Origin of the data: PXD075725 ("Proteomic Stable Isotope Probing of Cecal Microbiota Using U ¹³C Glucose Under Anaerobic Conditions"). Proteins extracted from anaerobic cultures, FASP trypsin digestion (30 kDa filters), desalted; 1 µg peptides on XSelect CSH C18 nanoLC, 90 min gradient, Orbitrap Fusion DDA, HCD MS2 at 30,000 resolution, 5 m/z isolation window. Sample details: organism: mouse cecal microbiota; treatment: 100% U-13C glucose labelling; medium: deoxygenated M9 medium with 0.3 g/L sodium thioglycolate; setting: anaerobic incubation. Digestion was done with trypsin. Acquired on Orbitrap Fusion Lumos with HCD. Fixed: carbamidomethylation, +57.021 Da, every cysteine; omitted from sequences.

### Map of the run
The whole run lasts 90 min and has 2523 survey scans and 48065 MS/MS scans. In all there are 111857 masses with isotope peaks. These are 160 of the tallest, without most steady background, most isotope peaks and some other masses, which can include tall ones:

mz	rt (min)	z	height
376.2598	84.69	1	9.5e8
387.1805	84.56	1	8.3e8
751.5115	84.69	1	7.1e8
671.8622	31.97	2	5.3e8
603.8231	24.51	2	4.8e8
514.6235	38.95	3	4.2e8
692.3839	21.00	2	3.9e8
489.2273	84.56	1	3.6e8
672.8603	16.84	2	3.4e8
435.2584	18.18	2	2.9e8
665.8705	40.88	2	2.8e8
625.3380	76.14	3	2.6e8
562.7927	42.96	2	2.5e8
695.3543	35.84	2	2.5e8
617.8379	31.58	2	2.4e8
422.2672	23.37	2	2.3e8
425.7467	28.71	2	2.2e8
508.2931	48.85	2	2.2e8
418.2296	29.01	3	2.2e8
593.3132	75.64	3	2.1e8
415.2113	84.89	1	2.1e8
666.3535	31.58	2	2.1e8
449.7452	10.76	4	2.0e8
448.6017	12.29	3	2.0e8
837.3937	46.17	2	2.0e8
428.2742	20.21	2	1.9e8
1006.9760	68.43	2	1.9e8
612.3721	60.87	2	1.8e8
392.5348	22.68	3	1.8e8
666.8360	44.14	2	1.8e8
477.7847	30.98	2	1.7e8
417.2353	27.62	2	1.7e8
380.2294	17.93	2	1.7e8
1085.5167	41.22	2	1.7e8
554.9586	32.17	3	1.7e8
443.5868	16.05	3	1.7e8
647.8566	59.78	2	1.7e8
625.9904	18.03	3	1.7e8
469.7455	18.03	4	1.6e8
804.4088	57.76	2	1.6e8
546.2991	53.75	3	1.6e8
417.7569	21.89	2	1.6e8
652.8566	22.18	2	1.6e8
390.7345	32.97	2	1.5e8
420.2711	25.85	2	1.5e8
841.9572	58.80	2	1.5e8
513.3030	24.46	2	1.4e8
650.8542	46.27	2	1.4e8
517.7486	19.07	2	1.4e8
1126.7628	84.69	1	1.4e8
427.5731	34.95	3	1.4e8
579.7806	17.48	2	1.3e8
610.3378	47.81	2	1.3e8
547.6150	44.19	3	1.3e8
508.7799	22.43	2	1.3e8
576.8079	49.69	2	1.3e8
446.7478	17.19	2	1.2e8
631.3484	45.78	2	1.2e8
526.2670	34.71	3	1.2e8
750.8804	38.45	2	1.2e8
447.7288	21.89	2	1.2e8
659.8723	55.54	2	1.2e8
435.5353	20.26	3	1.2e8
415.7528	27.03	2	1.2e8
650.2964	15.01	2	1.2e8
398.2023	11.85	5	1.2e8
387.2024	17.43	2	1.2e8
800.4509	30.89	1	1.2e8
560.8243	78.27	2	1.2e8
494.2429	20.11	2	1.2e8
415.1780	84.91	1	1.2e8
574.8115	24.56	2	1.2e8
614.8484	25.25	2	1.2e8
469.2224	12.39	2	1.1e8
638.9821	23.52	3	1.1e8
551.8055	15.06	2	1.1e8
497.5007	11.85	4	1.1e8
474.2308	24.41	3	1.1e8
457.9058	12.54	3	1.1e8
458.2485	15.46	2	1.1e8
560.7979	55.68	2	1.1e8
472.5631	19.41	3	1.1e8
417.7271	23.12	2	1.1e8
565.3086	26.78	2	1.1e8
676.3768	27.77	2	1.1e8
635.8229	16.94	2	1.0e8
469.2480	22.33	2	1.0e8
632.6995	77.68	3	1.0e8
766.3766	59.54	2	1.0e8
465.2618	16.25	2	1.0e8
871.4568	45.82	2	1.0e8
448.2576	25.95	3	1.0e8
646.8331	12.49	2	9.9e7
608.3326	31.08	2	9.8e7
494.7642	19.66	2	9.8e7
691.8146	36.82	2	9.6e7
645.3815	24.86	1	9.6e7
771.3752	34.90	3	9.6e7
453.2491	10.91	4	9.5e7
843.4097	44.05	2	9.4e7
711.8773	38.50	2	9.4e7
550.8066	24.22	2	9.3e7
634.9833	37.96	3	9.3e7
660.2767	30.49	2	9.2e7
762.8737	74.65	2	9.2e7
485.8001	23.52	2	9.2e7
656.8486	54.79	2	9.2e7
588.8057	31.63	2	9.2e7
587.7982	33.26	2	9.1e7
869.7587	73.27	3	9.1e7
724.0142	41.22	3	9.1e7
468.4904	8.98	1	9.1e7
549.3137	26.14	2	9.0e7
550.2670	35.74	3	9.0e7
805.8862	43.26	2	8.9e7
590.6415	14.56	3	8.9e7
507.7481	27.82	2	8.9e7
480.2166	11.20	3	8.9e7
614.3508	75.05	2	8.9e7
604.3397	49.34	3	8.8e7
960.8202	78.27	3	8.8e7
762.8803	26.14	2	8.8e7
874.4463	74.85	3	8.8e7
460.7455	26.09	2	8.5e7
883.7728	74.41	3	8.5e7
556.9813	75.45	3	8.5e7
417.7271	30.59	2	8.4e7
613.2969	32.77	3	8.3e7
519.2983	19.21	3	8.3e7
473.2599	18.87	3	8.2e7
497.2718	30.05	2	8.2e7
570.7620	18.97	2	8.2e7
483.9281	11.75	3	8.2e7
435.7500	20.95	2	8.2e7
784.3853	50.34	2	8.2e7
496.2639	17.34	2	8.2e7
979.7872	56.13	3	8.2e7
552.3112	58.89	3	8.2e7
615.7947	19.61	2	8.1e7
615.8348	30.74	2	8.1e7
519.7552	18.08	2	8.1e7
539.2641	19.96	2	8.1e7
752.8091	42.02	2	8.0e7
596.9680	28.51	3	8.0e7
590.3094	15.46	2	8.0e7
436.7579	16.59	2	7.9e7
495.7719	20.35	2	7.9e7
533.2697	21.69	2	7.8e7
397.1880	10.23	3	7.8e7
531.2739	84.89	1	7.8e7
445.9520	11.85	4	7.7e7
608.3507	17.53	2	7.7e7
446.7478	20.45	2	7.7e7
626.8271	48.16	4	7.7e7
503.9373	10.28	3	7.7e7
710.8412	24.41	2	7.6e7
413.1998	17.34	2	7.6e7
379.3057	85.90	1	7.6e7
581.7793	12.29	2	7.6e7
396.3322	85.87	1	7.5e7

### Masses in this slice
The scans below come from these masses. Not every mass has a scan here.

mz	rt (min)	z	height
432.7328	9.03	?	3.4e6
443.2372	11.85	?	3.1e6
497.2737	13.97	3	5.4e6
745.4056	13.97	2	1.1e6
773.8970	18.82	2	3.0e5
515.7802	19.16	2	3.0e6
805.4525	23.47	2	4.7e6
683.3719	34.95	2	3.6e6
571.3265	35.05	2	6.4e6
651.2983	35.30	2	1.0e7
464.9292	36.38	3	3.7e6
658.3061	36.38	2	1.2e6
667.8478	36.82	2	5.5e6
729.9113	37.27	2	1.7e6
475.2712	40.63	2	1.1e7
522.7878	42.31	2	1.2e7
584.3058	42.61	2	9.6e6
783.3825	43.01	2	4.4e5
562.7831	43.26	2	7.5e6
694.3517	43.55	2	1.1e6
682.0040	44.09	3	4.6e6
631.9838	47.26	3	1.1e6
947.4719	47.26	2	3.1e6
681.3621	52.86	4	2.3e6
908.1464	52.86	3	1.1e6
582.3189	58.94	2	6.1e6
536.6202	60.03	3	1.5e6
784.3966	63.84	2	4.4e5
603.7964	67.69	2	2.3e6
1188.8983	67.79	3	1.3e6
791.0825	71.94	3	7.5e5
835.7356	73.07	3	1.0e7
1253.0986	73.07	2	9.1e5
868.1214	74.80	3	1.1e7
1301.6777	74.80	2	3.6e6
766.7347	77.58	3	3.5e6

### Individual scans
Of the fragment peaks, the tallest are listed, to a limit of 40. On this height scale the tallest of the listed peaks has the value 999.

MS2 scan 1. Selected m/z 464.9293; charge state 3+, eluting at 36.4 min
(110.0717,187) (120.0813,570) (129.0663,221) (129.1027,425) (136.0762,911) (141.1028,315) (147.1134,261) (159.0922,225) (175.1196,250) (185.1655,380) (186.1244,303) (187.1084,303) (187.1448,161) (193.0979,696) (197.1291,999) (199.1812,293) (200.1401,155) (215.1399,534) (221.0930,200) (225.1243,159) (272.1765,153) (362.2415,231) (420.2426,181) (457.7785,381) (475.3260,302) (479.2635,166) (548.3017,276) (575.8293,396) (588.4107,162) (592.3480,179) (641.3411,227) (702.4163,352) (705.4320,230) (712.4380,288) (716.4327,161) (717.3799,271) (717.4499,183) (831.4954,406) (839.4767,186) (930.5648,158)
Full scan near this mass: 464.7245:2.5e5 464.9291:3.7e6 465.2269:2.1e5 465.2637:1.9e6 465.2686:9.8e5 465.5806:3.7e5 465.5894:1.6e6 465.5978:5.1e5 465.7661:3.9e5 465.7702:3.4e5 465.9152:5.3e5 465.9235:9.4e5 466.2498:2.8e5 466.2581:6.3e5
Sequence: EIGYVNEIISKK (tentative) or EIGYVNEILSKK (tentative)
The I/L forms fit the peaks equally well.
Peak labels under the best match: 129.1027: y1-H2O, 136.0762: immonium Y, 147.1134: y1, 215.1399: a2, 225.1243: b2-H2O, 362.2415: y3, 475.3260: y4, 575.8293: y10++, 588.4107: y5, 717.4499: y6, 831.4954: y7, 930.5648: y8

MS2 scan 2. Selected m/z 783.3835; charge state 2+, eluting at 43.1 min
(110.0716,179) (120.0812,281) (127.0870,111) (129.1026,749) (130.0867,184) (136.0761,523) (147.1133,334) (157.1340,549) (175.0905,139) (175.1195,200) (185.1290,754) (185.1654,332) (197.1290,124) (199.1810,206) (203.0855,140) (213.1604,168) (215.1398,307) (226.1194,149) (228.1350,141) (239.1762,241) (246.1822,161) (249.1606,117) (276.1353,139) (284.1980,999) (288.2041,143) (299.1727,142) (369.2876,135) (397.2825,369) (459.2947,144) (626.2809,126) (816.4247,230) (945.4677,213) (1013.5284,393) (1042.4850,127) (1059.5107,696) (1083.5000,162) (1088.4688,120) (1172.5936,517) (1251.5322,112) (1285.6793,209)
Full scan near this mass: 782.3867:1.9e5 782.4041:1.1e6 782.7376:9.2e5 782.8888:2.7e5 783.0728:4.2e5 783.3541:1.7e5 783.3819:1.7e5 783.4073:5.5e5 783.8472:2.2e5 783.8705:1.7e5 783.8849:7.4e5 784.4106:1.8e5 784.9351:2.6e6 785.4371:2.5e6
Sequence: unidentified

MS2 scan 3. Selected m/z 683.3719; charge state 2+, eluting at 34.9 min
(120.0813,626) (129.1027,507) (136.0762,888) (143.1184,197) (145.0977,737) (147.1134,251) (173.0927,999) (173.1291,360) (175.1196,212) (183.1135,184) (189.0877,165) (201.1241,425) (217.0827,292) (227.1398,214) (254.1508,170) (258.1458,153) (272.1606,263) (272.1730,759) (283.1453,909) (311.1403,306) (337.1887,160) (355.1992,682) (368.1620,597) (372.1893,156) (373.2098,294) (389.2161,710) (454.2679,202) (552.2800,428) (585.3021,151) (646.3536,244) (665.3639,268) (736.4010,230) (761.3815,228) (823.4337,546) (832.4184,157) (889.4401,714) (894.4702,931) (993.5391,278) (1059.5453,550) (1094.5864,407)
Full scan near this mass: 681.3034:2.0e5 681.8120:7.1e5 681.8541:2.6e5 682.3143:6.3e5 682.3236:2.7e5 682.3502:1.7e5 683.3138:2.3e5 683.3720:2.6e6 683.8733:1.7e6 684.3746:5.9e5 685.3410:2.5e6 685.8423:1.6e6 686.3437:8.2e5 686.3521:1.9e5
Sequence: TAVTVASALYNQK (confident)
Peak labels: 129.1027: y1-H2O, 136.0762: immonium Y, 145.0977: a2, 147.1134: y1, 173.0927: b2, 173.1291: internal VT-CO, 183.1135: internal VT-H2O, 201.1241: internal VT, 254.1508: b3-H2O, 258.1458: y2-NH3, 272.1606: b3, 355.1992: b4-H2O, 372.1893: y3-NH3, 373.2098: b4, 389.2161: y3, 454.2679: b5-H2O, 552.2800: y4, 665.3639: y5, 736.4010: y6, 823.4337: y7, 894.4702: y8, 993.5391: y9, 1094.5864: y10

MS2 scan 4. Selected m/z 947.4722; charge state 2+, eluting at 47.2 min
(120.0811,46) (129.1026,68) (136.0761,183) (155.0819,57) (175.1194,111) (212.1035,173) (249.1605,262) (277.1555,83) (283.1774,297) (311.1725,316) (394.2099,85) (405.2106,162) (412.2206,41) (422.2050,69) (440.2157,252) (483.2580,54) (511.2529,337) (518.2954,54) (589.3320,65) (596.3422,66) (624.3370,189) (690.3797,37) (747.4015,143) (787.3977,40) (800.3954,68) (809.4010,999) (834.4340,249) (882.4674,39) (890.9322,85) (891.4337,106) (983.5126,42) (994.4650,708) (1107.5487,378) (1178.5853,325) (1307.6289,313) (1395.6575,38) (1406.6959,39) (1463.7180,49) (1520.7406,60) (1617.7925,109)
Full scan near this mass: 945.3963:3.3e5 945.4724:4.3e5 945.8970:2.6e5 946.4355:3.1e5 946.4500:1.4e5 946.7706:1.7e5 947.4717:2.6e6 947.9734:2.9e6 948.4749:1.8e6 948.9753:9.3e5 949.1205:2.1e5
Sequence: IYPGGVEAICSGTAITER (confident)
Peak labels: 136.0761: immonium Y, 155.0819: internal PG, 175.1194: y1, 212.1035: internal PGG, 249.1605: a2, 277.1555: b2, 311.1725: internal PGGV, 405.2106: y3, 440.2157: internal PGGVE, 511.2529: internal PGGVEA, 518.2954: y4, 589.3320: y5, 690.3797: y6, 747.4015: y7, 787.3977: b8, 800.3954: y16-H2O++, 809.4010: y16++, 834.4340: y8, 882.4674: b9-H2O, 890.9322: y17++, 891.4337: y17++ 13C, 994.4650: y9, 1107.5487: y10, 1178.5853: y11, 1307.6289: y12, 1406.6959: y13, 1463.7180: y14, 1520.7406: y15, 1617.7925: y16

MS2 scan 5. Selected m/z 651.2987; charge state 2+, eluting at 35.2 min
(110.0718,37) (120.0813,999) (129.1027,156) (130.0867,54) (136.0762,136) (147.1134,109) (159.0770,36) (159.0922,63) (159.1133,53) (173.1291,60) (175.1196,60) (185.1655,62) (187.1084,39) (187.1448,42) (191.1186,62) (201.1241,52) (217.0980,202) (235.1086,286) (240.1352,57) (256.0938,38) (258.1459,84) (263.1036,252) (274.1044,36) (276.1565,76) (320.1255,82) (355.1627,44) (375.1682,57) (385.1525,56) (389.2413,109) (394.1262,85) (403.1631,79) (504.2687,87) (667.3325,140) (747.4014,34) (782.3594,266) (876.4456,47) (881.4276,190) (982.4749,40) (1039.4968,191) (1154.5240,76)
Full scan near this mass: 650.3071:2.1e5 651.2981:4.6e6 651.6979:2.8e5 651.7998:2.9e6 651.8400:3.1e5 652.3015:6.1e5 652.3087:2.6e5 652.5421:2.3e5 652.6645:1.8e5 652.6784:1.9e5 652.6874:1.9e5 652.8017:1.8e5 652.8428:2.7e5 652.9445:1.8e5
Sequence: FDGTVDYDLEK (confident)
Peak labels: 120.0813: immonium F, 129.1027: y1-H2O, 130.0867: y1-NH3, 136.0762: immonium Y, 147.1134: y1, 159.0770: internal GT, 173.1291: internal TV-CO, 201.1241: internal TV, 235.1086: a2, 256.0938: internal DGT-H2O, 258.1459: y2-H2O, 263.1036: b2, 274.1044: internal DGT, 276.1565: y2, 320.1255: b3, 389.2413: y3, 394.1262: internal DYD, 403.1631: b4-H2O, 504.2687: y4, 667.3325: y5, 782.3594: y6, 881.4276: y7, 982.4749: y8, 1039.4968: y9, 1154.5240: y10

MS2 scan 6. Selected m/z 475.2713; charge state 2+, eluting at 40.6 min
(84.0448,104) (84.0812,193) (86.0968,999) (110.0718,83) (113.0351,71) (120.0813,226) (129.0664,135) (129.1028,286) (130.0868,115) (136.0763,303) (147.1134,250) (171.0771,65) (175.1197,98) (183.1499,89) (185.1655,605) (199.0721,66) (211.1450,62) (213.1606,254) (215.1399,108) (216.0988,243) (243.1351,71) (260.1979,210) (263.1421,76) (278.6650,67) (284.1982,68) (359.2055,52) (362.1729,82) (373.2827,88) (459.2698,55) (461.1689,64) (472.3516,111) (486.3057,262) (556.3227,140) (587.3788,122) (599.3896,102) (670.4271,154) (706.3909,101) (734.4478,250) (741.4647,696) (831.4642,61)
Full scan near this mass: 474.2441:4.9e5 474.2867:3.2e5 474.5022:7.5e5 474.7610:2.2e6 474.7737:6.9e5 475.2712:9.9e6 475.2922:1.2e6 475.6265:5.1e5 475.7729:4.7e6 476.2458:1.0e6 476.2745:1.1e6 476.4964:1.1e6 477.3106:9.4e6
Sequence: TNFDVILK (confident)
Peak labels: 84.0812: immonium K-NH3, 86.0968: immonium L/I, 120.0813: immonium F, 129.1028: y1-H2O, 130.0868: y1-NH3, 147.1134: y1, 199.0721: b2-NH3, 216.0988: b2, 260.1979: y2, 362.1729: internal FDV, 373.2827: y3, 461.1689: b4-NH3, 472.3516: y4, 587.3788: y5, 734.4478: y6, 831.4642: y7-NH3

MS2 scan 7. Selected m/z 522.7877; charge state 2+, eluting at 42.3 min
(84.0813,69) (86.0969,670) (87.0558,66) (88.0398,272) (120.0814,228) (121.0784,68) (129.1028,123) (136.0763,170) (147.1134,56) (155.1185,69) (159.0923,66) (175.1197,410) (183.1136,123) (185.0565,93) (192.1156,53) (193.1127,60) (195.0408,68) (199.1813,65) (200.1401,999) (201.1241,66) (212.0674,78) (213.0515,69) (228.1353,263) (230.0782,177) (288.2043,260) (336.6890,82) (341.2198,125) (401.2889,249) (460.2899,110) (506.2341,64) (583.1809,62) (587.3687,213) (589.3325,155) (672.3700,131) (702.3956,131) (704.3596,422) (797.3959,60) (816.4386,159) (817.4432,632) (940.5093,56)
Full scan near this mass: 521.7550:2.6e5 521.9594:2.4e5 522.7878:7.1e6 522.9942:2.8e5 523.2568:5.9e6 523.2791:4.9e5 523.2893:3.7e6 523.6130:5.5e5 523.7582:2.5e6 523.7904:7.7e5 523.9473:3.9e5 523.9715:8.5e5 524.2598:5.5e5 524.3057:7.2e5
Sequence: NLLDEATLR (confident)
Peak labels: 86.0969: immonium L/I, 87.0558: a1, 88.0398: immonium D, 175.1197: y1, 200.1401: a2, 228.1353: b2, 288.2043: y2, 341.2198: b3, 460.2899: y4, 589.3325: y5, 704.3596: y6, 817.4432: y7

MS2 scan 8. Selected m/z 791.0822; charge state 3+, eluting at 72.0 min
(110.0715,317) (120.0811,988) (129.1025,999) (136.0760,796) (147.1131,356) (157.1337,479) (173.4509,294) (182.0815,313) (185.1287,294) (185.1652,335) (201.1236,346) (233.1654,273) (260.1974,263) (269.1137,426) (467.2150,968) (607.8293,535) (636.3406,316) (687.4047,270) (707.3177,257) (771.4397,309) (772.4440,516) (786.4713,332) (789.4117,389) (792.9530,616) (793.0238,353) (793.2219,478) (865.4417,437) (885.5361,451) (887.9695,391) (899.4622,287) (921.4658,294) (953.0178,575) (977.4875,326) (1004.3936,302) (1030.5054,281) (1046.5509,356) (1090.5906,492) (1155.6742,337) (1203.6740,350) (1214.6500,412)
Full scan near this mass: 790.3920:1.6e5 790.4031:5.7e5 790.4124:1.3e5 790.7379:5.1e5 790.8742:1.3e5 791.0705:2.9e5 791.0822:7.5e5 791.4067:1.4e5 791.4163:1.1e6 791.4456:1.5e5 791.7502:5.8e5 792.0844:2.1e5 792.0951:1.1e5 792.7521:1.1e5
Sequence: AIVGILEHADAITAMGNKVPTSY (fairly confident)
Peak labels: 110.0715: immonium H, 136.0760: immonium Y, 157.1337: a2, 182.0815: y1, 185.1287: b2, 269.1137: y2, 467.2150: y4, 865.4417: y8, 953.0178: b19++, 1090.5906: b11, 1203.6740: b12

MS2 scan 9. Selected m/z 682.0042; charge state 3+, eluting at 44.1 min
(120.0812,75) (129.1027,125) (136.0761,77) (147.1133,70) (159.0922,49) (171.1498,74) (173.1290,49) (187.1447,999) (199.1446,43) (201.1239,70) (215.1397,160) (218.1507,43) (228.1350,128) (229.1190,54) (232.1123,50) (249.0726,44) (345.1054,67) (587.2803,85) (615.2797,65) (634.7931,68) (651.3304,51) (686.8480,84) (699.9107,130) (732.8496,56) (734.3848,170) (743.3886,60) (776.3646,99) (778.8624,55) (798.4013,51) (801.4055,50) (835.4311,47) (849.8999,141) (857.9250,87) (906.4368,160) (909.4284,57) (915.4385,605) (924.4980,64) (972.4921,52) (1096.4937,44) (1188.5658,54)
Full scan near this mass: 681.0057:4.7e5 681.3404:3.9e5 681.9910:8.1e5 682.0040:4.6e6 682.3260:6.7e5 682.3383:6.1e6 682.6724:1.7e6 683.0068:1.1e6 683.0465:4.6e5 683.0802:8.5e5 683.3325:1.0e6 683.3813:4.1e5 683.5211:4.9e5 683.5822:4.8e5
Sequence: no confident match

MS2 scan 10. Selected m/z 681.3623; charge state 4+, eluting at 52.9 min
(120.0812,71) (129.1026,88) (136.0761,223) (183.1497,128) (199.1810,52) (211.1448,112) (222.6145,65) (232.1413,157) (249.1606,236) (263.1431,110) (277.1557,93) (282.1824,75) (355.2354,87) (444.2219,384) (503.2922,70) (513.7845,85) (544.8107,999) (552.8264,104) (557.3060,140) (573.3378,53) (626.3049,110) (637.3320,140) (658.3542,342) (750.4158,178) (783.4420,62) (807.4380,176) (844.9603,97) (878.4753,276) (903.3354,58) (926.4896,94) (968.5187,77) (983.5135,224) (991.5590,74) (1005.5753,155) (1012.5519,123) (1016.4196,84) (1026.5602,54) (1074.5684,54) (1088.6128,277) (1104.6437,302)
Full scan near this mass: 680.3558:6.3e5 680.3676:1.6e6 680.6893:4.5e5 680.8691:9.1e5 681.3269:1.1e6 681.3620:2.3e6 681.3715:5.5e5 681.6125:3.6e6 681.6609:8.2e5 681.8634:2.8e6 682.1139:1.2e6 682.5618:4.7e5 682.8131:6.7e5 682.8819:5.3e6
Sequence: KANVIAGEAGGITQHIGAYNVTLPDGR (fairly confident)
Peak labels: 136.0761: immonium Y, 222.6145: y4++, 232.1413: y2, 444.2219: y4, 557.3060: y5, 658.3542: y6, 783.4420: b8, 844.9603: b18++, 926.4896: b19++, 968.5187: b11, 983.5135: b20++, 1074.5684: b22-H2O++

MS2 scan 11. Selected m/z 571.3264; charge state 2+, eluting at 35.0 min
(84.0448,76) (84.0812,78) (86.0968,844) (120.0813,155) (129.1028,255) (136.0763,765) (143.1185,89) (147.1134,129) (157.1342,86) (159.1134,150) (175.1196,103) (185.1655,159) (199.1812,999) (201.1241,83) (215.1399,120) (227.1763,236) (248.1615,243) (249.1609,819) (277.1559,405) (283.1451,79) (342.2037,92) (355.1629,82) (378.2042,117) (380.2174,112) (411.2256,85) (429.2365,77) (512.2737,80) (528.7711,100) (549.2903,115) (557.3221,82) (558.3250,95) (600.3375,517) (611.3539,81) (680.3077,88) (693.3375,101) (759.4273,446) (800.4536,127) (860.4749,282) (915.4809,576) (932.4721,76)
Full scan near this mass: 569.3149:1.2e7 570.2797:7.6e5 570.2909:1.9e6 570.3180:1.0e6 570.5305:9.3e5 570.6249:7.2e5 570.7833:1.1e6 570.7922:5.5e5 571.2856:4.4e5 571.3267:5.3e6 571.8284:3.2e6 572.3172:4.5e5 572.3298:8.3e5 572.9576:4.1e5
Sequence: LIDSLPADAVK (confident)
Peak labels: 84.0812: immonium K-NH3, 86.0968: immonium L/I, 129.1028: y1-H2O, 147.1134: y1, 199.1812: a2, 201.1241: internal SL, 227.1763: b2, 342.2037: b3, 355.1629: internal PADA, 411.2256: b4-H2O, 429.2365: b4, 600.3375: y6, 800.4536: y8, 915.4809: y9

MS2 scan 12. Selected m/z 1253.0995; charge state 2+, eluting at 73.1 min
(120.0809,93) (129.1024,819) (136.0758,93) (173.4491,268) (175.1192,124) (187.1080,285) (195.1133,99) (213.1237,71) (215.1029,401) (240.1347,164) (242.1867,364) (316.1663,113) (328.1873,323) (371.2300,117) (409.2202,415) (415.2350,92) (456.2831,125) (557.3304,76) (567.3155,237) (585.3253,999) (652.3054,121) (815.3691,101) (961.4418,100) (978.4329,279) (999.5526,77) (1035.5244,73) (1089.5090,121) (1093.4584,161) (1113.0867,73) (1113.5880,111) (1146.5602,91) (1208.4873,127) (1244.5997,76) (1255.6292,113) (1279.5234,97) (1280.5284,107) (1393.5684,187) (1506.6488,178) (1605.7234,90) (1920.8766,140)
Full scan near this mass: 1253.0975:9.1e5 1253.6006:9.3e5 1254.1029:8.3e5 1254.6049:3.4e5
Sequence: DVIKEPFAVINADDYYGADSFR (confident)
Peak labels: 120.0809: immonium F, 136.0758: immonium Y, 175.1192: y1, 187.1080: a2, 215.1029: b2, 242.1867: internal IK, 316.1663: internal PFA, 328.1873: b3, 371.2300: internal IKE, 409.2202: y3, 415.2350: internal PFAV, 456.2831: b4, 557.3304: a5, 567.3155: b5-H2O, 585.3253: b5, 652.3054: y6, 815.3691: y7, 978.4329: y8, 999.5526: b9, 1089.5090: y19++, 1093.4584: y9, 1208.4873: y10, 1244.5997: precursor-NH3++, 1279.5234: y11, 1280.5284: y11 13C, 1393.5684: y12, 1506.6488: y13, 1605.7234: y14, 1920.8766: y17

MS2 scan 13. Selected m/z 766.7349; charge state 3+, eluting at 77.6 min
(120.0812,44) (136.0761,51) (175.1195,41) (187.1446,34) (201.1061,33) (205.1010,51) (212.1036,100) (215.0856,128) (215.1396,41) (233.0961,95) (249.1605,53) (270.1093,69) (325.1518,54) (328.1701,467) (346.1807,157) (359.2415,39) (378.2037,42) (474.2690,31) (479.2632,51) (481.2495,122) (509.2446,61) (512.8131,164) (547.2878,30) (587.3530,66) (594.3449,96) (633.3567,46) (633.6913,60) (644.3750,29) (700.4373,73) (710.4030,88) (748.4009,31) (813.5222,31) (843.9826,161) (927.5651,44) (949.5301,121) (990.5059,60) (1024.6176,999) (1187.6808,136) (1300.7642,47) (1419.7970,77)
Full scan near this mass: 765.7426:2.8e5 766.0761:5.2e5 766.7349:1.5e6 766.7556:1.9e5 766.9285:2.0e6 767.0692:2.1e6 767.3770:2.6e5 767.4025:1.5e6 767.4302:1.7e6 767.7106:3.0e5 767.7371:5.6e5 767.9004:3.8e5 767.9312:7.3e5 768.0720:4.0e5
Sequence: GDPMPNPGIPESLNVLLHELR (fairly confident)
Peak labels: 175.1195: y1, 270.1093: b3, 710.4030: y12++, 843.9826: y15++, 949.5301: y17++, 1419.7970: y12
Probable co-eluting peptide: MTLYPNLIIDALR, charge 2, m/z 766.93; its peaks: 233.0961: b2, 346.1807: b3, 359.2415: y3, 474.2690: y4, 509.2446: b4, 587.3530: y5, 700.4373: y6, 813.5222: y7, 927.5651: y8, 1024.6176: y9, 1187.6808: y10, 1300.7642: y11

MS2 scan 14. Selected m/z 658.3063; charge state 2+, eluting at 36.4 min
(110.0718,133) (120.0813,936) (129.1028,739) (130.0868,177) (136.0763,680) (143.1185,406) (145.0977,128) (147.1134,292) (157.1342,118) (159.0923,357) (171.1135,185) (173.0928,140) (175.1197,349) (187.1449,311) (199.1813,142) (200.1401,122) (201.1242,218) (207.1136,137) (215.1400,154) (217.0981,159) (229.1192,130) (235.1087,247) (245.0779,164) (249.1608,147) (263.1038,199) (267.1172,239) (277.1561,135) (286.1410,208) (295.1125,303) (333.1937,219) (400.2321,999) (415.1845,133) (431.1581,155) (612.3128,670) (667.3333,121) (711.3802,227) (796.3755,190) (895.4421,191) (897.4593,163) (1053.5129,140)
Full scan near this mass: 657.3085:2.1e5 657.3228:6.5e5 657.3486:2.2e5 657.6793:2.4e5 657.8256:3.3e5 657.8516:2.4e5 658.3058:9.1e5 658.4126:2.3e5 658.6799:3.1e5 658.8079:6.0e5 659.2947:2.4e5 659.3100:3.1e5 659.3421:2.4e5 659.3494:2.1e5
Sequence: unassigned

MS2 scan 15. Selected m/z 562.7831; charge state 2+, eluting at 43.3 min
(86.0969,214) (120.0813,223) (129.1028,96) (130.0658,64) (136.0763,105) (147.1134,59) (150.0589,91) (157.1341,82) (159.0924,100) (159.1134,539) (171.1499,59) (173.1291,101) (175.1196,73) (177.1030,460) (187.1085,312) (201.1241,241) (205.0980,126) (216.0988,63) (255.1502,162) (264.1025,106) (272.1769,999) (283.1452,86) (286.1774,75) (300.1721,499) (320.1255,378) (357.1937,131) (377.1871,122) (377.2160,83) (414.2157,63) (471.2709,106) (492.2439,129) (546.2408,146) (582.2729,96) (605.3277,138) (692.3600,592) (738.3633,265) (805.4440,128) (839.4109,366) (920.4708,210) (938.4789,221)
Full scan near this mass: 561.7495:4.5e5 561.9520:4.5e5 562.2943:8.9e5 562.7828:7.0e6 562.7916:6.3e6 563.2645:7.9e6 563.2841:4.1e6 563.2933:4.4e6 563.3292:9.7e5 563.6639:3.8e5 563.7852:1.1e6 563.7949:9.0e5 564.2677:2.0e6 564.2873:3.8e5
Sequence: GFDISLDTTR (confident)
Peak labels: 86.0969: immonium L/I, 120.0813: immonium F, 175.1196: y1, 177.1030: a2, 205.0980: b2, 320.1255: b3, 377.2160: y3, 492.2439: y4, 605.3277: y5, 692.3600: y6, 805.4440: y7, 920.4708: y8
Probable co-eluting peptide: SVVTGVEMFR, charge 2, m/z 562.79; its peaks: 187.1085: b2, 286.1774: b3, 582.2729: y4, 738.3633: y6, 839.4109: y7, 938.4789: y8

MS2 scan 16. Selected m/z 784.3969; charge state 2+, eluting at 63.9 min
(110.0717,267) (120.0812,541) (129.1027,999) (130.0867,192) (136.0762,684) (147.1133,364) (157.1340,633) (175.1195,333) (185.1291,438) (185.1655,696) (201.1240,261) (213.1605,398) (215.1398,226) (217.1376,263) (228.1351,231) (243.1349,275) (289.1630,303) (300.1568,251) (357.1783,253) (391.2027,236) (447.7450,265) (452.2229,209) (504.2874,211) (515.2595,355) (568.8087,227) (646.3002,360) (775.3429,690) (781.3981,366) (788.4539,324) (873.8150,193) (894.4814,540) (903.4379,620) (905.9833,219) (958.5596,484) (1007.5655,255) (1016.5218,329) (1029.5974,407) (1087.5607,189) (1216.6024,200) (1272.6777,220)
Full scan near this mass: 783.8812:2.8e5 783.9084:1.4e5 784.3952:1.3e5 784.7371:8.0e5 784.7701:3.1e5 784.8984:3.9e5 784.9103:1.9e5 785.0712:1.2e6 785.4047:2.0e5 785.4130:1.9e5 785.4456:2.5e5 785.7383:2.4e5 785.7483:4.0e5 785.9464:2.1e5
Sequence: IVTECEFMAQIVK (tentative)
Peak labels: 120.0812: immonium F, 129.1027: y1-H2O, 130.0867: y1-NH3, 147.1133: y1, 185.1655: a2, 213.1605: b2
Probable co-eluting peptide: RPQEAQALLEEAIKEMPENR, charge 3, m/z 784.74; its peaks: 175.1195: y1, 289.1630: y2, 515.2595: y4, 646.3002: y5, 775.3429: y6, 781.3981: b7, 894.4814: b8, 903.4379: y7, 1007.5655: b9, 1016.5218: y8, 1087.5607: y9, 1216.6024: y10

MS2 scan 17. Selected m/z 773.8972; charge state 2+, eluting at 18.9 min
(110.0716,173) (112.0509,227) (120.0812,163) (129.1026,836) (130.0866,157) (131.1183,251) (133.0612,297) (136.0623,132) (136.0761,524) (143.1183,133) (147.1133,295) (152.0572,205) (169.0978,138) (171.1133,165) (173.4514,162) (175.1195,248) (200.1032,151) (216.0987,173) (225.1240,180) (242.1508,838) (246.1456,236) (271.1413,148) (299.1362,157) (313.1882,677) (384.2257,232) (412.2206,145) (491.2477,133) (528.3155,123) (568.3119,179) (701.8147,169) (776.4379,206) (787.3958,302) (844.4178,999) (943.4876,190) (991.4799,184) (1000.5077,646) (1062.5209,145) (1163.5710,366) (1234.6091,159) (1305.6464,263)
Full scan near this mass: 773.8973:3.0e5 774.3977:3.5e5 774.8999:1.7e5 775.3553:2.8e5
Sequence: IQAAYGVGPAQTNEK (confident)
Peak labels: 129.1026: y1-H2O, 130.0866: y1-NH3, 136.0761: immonium Y, 147.1133: y1, 169.0978: internal PA, 200.1032: internal QA, 216.0987: internal TN, 225.1240: b2-NH3, 242.1508: b2, 271.1413: internal QAA, 313.1882: b3, 384.2257: b4, 491.2477: y4, 787.3958: y7, 844.4178: y8, 943.4876: y9, 1000.5077: y10, 1163.5710: y11, 1234.6091: y12, 1305.6464: y13

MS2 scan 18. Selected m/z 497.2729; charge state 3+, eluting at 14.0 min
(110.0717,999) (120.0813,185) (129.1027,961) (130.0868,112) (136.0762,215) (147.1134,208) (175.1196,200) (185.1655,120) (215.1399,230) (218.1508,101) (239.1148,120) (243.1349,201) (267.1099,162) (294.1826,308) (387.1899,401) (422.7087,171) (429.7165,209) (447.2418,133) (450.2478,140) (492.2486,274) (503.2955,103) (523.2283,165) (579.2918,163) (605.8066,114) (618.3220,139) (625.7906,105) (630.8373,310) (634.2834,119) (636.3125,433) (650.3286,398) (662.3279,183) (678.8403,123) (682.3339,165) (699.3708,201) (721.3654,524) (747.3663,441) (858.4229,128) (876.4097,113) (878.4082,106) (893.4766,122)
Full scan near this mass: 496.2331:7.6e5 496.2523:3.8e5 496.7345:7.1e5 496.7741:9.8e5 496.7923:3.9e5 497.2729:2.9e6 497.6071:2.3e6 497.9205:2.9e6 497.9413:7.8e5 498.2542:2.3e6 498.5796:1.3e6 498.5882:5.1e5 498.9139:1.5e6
Sequence: TKADQDKMGLALAK (tentative)
Peak labels: 129.1027: y1-H2O, 130.0868: y1-NH3, 147.1134: y1, 218.1508: y2, 630.8373: y12++

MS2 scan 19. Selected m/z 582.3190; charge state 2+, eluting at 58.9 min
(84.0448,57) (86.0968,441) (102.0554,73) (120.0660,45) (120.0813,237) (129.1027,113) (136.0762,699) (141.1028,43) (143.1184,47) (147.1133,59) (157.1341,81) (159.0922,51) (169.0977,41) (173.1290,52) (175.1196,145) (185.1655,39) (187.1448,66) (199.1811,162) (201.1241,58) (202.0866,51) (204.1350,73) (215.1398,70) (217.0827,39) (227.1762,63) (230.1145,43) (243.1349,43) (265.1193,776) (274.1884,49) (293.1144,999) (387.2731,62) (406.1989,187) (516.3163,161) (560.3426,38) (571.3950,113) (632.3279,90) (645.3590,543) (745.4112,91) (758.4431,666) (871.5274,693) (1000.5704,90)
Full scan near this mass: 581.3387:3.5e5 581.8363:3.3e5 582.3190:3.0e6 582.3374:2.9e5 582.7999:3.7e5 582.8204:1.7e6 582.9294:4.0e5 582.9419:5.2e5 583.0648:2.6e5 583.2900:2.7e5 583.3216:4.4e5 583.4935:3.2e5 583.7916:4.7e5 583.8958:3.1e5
Sequence: YEIIEELVR (confident)
Peak labels: 84.0448: immonium E-H2O, 86.0968: immonium L/I, 102.0554: immonium E, 136.0762: immonium Y, 175.1196: y1, 199.1811: internal II-CO, 215.1398: internal EI-CO, 227.1762: internal II, 243.1349: internal EI, 265.1193: a2, 274.1884: y2, 293.1144: b2, 387.2731: y3, 406.1989: b3, 516.3163: y4, 645.3590: y5, 758.4431: y6, 871.5274: y7, 1000.5704: y8

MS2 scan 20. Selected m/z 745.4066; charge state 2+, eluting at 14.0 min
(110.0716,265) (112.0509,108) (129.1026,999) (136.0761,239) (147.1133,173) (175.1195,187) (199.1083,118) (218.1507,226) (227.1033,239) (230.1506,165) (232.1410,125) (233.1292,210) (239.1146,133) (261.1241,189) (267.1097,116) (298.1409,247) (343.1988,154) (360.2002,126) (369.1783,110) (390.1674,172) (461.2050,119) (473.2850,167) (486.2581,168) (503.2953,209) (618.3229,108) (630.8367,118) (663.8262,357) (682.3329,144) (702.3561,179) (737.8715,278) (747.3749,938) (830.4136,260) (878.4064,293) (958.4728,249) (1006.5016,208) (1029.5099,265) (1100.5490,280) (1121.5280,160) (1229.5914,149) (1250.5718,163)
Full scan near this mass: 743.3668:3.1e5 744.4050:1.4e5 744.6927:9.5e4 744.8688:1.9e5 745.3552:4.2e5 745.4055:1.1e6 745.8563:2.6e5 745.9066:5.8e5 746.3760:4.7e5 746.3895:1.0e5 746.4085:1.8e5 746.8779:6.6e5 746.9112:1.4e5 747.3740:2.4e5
Sequence: TKADQDKMGLALAK (tentative)
Peak labels: 129.1026: y1-H2O, 147.1133: y1, 218.1507: y2, 230.1506: b2, 630.8367: y12++
Probable co-eluting peptide: YPEAAQQNDIQGR, charge 2, m/z 745.36; its peaks: 175.1195: y1, 232.1410: y2, 261.1241: b2, 360.2002: y3, 390.1674: b3, 461.2050: b4, 473.2850: y4, 702.3561: y6, 830.4136: y7, 958.4728: y8, 1029.5099: y9, 1100.5490: y10, 1229.5914: y11

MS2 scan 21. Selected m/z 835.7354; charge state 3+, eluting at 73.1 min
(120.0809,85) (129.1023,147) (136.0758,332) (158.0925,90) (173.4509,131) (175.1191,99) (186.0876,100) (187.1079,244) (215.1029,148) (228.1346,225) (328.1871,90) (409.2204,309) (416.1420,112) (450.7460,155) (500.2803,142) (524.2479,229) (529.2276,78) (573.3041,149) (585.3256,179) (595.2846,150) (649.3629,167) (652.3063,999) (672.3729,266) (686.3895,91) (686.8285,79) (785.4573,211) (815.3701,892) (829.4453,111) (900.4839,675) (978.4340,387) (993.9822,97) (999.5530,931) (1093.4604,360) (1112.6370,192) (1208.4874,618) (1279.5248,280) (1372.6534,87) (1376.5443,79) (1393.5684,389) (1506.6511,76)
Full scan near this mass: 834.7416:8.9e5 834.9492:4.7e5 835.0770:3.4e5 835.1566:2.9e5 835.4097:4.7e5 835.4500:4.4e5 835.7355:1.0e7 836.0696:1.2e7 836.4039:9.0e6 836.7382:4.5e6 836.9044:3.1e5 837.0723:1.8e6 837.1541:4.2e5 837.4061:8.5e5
The same neutral mass as scan 12, at another charge and at about the same time. Recurring here: scan 12's y6, y7, y8, y9, y10, y11, y12 and y13.
Sequence: DVIKEPFAVINADDYYGADSFR (confident)
Peak labels: 120.0809: immonium F, 136.0758: immonium Y, 158.0925: y1-NH3, 175.1191: y1, 186.0876: internal NA, 187.1079: a2, 215.1029: b2, 228.1346: internal IN, 328.1871: b3, 409.2204: y3, 416.1420: internal NADD, 450.7460: b8++, 500.2803: b9++, 524.2479: y4, 585.3256: b5, 595.2846: y5, 649.3629: b12++, 652.3063: y6, 815.3701: y7, 829.4453: b7, 900.4839: b8, 978.4340: y8, 999.5530: b9, 1093.4604: y9, 1112.6370: b10, 1208.4874: y10, 1279.5248: y11, 1376.5443: y12-NH3, 1393.5684: y12, 1506.6511: y13

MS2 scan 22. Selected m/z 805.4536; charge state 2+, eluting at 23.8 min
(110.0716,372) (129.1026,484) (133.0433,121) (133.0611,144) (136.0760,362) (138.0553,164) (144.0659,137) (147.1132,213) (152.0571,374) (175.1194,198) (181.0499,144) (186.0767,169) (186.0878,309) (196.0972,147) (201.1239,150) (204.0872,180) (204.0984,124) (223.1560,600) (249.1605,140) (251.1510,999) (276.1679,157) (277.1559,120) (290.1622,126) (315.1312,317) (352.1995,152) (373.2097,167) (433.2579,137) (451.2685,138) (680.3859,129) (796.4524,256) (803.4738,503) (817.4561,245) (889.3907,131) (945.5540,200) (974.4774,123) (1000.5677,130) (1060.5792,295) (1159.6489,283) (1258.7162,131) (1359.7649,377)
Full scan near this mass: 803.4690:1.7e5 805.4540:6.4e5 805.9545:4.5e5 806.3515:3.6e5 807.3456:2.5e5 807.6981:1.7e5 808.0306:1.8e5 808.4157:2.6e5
Sequence: HLTVVDKANVLASSR (confident)
Peak labels: 110.0716: immonium H, 175.1194: y1, 186.0878: internal AN, 201.1239: internal TV, 223.1560: a2, 251.1510: b2, 352.1995: b3, 433.2579: b4-H2O, 451.2685: b4, 680.3859: y13++, 796.4524: precursor-H2O++, 817.4561: y8, 945.5540: y9, 1060.5792: y10, 1159.6489: y11, 1258.7162: y12, 1359.7649: y13

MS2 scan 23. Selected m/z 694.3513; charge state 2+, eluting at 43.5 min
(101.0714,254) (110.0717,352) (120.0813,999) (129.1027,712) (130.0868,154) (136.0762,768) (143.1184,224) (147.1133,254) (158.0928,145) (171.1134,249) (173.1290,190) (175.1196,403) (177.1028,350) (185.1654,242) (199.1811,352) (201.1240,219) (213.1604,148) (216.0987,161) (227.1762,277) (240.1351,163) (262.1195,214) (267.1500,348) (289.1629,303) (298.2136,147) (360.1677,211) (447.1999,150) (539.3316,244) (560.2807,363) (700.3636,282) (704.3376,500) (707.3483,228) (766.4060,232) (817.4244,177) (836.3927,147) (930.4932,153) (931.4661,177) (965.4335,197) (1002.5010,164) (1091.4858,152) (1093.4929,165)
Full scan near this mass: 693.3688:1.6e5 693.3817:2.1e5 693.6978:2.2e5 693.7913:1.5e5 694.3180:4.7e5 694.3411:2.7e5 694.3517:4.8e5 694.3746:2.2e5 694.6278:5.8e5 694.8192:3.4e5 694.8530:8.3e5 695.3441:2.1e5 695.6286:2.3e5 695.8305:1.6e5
Sequence: IGSQANIGSLSHGF (confident)
Peak labels: 101.0714: immonium Q, 110.0717: immonium H, 120.0813: immonium F, 143.1184: a2, 171.1134: b2, 240.1351: b3-H2O, 360.1677: y3, 447.1999: y4, 560.2807: y5, 704.3376: y7, 817.4244: y8, 931.4661: y9, 1002.5010: y10

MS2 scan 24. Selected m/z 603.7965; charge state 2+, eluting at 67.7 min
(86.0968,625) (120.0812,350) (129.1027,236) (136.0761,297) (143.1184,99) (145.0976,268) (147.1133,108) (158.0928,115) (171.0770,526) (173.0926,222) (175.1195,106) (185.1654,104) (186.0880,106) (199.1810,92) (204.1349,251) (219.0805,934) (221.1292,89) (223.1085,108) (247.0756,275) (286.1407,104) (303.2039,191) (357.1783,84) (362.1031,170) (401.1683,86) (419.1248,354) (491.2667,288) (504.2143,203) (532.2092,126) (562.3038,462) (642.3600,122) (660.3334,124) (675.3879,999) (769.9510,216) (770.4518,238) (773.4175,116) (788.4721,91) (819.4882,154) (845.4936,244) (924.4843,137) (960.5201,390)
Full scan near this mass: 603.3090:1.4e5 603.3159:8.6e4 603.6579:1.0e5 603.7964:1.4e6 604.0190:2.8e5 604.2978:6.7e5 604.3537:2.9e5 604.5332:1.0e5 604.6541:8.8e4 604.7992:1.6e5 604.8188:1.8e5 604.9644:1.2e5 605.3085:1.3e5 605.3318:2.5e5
Sequence: DMDGIIAGMVGK (confident)
Peak labels: 86.0968: immonium L/I, 129.1027: y1-H2O, 147.1133: y1, 204.1349: y2, 219.0805: a2, 247.0756: b2, 286.1407: internal DGI, 303.2039: y3, 362.1031: b3, 419.1248: b4, 491.2667: y5, 504.2143: a5, 532.2092: b5, 562.3038: y6, 675.3879: y7, 788.4721: y8, 845.4936: y9, 960.5201: y10

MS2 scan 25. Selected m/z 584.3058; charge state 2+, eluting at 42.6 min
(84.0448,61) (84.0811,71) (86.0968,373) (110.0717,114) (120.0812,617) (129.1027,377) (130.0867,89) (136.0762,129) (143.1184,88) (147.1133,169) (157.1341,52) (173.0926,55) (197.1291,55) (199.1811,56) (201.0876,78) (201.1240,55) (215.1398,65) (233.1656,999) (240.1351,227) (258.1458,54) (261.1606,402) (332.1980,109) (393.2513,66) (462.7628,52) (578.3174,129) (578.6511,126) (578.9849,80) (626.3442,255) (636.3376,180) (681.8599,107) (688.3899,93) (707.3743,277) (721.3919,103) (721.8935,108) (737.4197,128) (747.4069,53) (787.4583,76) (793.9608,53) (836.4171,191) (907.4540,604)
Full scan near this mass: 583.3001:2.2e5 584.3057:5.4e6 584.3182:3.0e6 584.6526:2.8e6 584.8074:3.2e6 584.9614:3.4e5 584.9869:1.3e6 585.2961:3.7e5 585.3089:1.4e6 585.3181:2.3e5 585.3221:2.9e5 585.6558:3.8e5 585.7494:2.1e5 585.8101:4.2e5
Sequence: FLAEAGADFVK (confident)
Peak labels: 84.0448: immonium E-H2O, 84.0811: immonium K-NH3, 86.0968: immonium L/I, 120.0812: immonium F, 129.1027: y1-H2O, 130.0867: y1-NH3, 147.1133: y1, 173.0926: internal AE-CO, 201.0876: internal AE, 233.1656: a2, 261.1606: b2, 332.1980: b3, 393.2513: y3, 636.3376: y6, 707.3743: y7, 836.4171: y8, 907.4540: y9

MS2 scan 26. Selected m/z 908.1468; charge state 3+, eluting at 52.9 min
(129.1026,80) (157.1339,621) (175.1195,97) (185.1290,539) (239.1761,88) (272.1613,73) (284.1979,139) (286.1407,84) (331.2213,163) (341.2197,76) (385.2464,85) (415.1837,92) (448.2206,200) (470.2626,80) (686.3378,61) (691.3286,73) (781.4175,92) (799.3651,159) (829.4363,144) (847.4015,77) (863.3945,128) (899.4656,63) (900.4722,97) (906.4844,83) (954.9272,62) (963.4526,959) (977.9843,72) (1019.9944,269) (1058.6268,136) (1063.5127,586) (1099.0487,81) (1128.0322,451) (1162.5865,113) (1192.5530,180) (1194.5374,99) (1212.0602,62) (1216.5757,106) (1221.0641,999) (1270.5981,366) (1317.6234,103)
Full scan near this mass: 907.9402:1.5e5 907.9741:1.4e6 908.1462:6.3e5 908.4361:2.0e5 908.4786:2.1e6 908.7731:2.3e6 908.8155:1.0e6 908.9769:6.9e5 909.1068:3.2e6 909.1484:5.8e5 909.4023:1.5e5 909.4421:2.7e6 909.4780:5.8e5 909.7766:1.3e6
Sequence: KANVIAGEAGGITQHIGAYNVTLPDGR (tentative)
Peak labels: 175.1195: y1, 906.4844: y17++, 1099.0487: y22++, 1162.5865: y11
Probable co-eluting peptide: TIGLLTSGGDAPGMNAAIR, charge 2, m/z 907.98; its peaks: 272.1613: b3, 385.2464: b4, 829.4363: y8, 900.4722: y9, 1216.5757: y13, 1317.6234: y14

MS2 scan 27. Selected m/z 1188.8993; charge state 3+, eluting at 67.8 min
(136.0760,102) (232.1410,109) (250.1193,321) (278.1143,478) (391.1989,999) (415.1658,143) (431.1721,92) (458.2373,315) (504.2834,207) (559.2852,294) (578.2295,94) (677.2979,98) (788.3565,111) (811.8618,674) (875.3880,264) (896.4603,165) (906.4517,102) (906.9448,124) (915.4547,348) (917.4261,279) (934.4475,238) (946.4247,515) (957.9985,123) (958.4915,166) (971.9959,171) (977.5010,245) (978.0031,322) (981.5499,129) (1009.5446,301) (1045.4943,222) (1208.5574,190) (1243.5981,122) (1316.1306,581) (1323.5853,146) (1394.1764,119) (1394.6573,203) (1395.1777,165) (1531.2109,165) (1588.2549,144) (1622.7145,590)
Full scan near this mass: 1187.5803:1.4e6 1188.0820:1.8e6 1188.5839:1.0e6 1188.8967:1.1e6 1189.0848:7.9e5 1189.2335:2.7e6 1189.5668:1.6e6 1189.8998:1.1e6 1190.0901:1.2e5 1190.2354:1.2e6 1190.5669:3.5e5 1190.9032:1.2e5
Sequence: NYLINCGVPADRLSAQGIPMADYVASNDTPEGR (confident)
Peak labels: 136.0760: immonium Y, 232.1410: y2, 250.1193: a2, 278.1143: b2, 391.1989: b3, 415.1658: internal PMAD, 431.1721: internal NCGV, 458.2373: y4, 504.2834: b4, 559.2852: y5, 578.2295: internal PMADY, 677.2979: internal PMADYV, 788.3565: y7, 811.8618: y15++, 875.3880: y8, 906.4517: b17-H2O++, 906.9448: b17-NH3++, 915.4547: b17++, 917.4261: b8-NH3, 934.4475: b8, 946.4247: y9, 971.9959: b18++, 1045.4943: y10, 1208.5574: y11, 1316.1306: y25++, 1323.5853: y12, 1394.1764: y27++, 1531.2109: y29++, 1622.7145: y15

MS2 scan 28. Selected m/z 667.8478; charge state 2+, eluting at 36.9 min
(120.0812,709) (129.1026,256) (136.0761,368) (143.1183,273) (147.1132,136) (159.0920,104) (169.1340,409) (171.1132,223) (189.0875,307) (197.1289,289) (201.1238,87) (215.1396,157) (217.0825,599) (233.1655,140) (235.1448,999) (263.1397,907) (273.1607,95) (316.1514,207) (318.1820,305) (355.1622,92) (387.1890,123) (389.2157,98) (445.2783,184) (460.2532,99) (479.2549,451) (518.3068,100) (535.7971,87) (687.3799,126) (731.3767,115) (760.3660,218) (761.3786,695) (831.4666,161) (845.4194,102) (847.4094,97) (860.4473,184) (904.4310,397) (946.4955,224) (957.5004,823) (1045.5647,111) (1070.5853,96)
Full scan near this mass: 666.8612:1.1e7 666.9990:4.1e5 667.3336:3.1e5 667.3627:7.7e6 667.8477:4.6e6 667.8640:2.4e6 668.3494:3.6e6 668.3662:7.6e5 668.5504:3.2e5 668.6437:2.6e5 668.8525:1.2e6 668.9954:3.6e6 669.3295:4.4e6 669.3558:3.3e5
Sequence: none found

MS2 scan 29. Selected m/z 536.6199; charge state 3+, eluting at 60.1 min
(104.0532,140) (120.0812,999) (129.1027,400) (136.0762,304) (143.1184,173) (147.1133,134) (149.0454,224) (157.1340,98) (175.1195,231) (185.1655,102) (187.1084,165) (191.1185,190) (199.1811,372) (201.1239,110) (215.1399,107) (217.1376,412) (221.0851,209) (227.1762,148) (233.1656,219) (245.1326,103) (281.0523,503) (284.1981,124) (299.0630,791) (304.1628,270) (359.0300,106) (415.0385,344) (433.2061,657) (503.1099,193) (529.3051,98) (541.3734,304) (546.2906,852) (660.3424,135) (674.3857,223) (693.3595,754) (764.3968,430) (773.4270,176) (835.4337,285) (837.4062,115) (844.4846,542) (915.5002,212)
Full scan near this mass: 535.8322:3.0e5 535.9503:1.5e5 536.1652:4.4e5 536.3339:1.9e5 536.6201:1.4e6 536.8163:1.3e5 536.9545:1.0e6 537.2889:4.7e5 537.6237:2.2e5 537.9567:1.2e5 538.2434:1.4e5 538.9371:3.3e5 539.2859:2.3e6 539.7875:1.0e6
Sequence: MIDKTALAAFIEER (confident)
Peak labels: 104.0532: immonium M, 120.0812: immonium F, 175.1195: y1, 217.1376: a2, 245.1326: b2, 304.1628: y2, 433.2061: y3, 546.2906: y4, 660.3424: b6, 693.3595: y5, 764.3968: y6, 773.4270: b7, 835.4337: y7, 915.5002: b9

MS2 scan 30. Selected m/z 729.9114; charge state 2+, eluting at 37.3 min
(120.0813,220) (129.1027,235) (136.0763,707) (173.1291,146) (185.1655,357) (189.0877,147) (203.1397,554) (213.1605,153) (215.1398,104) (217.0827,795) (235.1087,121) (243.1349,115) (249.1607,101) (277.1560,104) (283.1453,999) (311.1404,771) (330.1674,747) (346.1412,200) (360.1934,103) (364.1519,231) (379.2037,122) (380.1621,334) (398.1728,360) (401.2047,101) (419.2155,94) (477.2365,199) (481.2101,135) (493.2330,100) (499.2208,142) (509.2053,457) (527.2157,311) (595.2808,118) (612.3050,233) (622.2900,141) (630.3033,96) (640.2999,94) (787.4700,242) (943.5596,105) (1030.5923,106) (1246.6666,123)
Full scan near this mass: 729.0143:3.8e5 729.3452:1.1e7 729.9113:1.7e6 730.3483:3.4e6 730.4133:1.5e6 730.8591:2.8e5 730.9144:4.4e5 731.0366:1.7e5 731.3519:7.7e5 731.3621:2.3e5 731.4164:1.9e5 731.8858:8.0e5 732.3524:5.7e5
Sequence: LVSESGVGTIAAGVAK (fairly confident)
Peak labels: 129.1027: y1-H2O, 185.1655: a2, 213.1605: b2, 787.4700: y9, 943.5596: y11, 1030.5923: y12, 1246.6666: y14

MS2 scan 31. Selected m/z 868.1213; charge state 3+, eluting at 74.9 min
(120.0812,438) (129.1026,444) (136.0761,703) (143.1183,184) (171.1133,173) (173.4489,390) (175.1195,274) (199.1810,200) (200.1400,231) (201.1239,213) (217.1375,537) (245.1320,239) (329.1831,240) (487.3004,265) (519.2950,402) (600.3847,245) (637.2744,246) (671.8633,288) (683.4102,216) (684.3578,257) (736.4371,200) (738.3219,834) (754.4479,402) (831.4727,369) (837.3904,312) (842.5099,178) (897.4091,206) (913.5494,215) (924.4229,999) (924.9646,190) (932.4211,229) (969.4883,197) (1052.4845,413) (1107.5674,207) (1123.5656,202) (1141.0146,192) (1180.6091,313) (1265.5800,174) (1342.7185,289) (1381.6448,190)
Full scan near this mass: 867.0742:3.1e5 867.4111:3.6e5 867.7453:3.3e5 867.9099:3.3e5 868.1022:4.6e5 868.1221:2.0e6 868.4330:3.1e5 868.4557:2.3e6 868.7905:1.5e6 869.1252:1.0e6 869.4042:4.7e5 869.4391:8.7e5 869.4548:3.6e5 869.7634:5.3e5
Sequence: AVGTIQLAPGISITDLQSVTCNTSR (fairly confident)
Peak labels: 143.1183: a2, 171.1133: b2, 175.1195: y1, 200.1400: a3, 201.1239: internal IS, 329.1831: b4, 637.2744: y5, 683.4102: b7, 736.4371: b8-H2O, 738.3219: y6, 754.4479: b8, 837.3904: y7, 924.4229: y8, 924.9646: y17++, 1052.4845: y9, 1381.6448: y12

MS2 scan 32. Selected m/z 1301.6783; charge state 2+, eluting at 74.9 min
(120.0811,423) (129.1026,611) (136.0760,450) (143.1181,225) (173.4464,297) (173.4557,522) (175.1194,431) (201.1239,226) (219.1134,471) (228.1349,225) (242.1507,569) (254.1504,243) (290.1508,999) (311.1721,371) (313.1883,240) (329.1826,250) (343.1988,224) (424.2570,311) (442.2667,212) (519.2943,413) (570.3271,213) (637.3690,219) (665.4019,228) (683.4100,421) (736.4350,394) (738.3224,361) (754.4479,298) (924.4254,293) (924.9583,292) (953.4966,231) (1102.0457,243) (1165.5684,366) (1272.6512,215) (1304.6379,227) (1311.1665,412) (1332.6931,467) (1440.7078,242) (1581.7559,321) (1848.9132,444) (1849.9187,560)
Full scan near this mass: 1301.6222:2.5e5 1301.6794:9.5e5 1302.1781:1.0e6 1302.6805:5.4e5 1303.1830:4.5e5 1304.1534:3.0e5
The same neutral mass as scan 31, at another charge and at about the same time. The peaks in common include scan 31's b4, b7, b8, y1, y6, y8 and y17++.
Sequence: AVGTIQLAPGISITDLQSVTCNTSR (fairly confident)
Peak labels: 143.1181: a2, 175.1194: y1, 228.1349: b3, 311.1721: b4-H2O, 313.1883: internal QLA, 329.1826: b4, 343.1988: internal TIQ, 424.2570: b5-H2O, 442.2667: b5, 570.3271: b6, 665.4019: b7-H2O, 683.4100: b7, 736.4350: b8-H2O, 738.3224: y6, 754.4479: b8, 924.4254: y8, 924.9583: y17++, 1165.5684: y10, 1581.7559: y14, 1848.9132: y17, 1849.9187: y17 13C

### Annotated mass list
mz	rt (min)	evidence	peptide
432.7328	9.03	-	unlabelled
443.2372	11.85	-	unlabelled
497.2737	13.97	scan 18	TKADQDKMGLALAK (uncertain)
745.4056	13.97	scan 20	TKADQDKMGLALAK (uncertain)
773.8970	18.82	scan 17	IQAAYGVGPAQTNEK
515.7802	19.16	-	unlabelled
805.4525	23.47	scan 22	HLTVVDKANVLASSR
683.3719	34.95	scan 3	TAVTVASALYNQK
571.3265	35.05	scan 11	LIDSLPADAVK
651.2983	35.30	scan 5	FDGTVDYDLEK
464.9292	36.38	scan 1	EIGYVNEIISKK (I or L uncertain)
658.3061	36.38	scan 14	unlabelled
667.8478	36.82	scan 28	unlabelled
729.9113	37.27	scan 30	LVSESGVGTIAAGVAK
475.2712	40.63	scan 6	TNFDVILK
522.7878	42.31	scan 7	NLLDEATLR
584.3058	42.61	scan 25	FLAEAGADFVK
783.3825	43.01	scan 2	unlabelled
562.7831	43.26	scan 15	GFDISLDTTR
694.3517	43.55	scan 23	IGSQANIGSLSHGF
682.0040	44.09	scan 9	unlabelled
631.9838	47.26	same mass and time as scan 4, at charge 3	IYPGGVEAICSGTAITER
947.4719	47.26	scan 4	IYPGGVEAICSGTAITER
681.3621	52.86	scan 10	KANVIAGEAGGITQHIGAYNVTLPDGR
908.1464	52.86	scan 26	KANVIAGEAGGITQHIGAYNVTLPDGR (uncertain)
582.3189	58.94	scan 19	YEIIEELVR
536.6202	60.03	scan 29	MIDKTALAAFIEER
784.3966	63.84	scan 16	IVTECEFMAQIVK (uncertain)
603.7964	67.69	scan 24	DMDGIIAGMVGK
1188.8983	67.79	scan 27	NYLINCGVPADRLSAQGIPMADYVASNDTPEGR
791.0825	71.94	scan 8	AIVGILEHADAITAMGNKVPTSY
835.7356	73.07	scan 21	DVIKEPFAVINADDYYGADSFR
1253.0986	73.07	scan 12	DVIKEPFAVINADDYYGADSFR
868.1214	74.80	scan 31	AVGTIQLAPGISITDLQSVTCNTSR
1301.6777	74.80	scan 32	AVGTIQLAPGISITDLQSVTCNTSR
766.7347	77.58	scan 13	GDPMPNPGIPESLNVLLHELR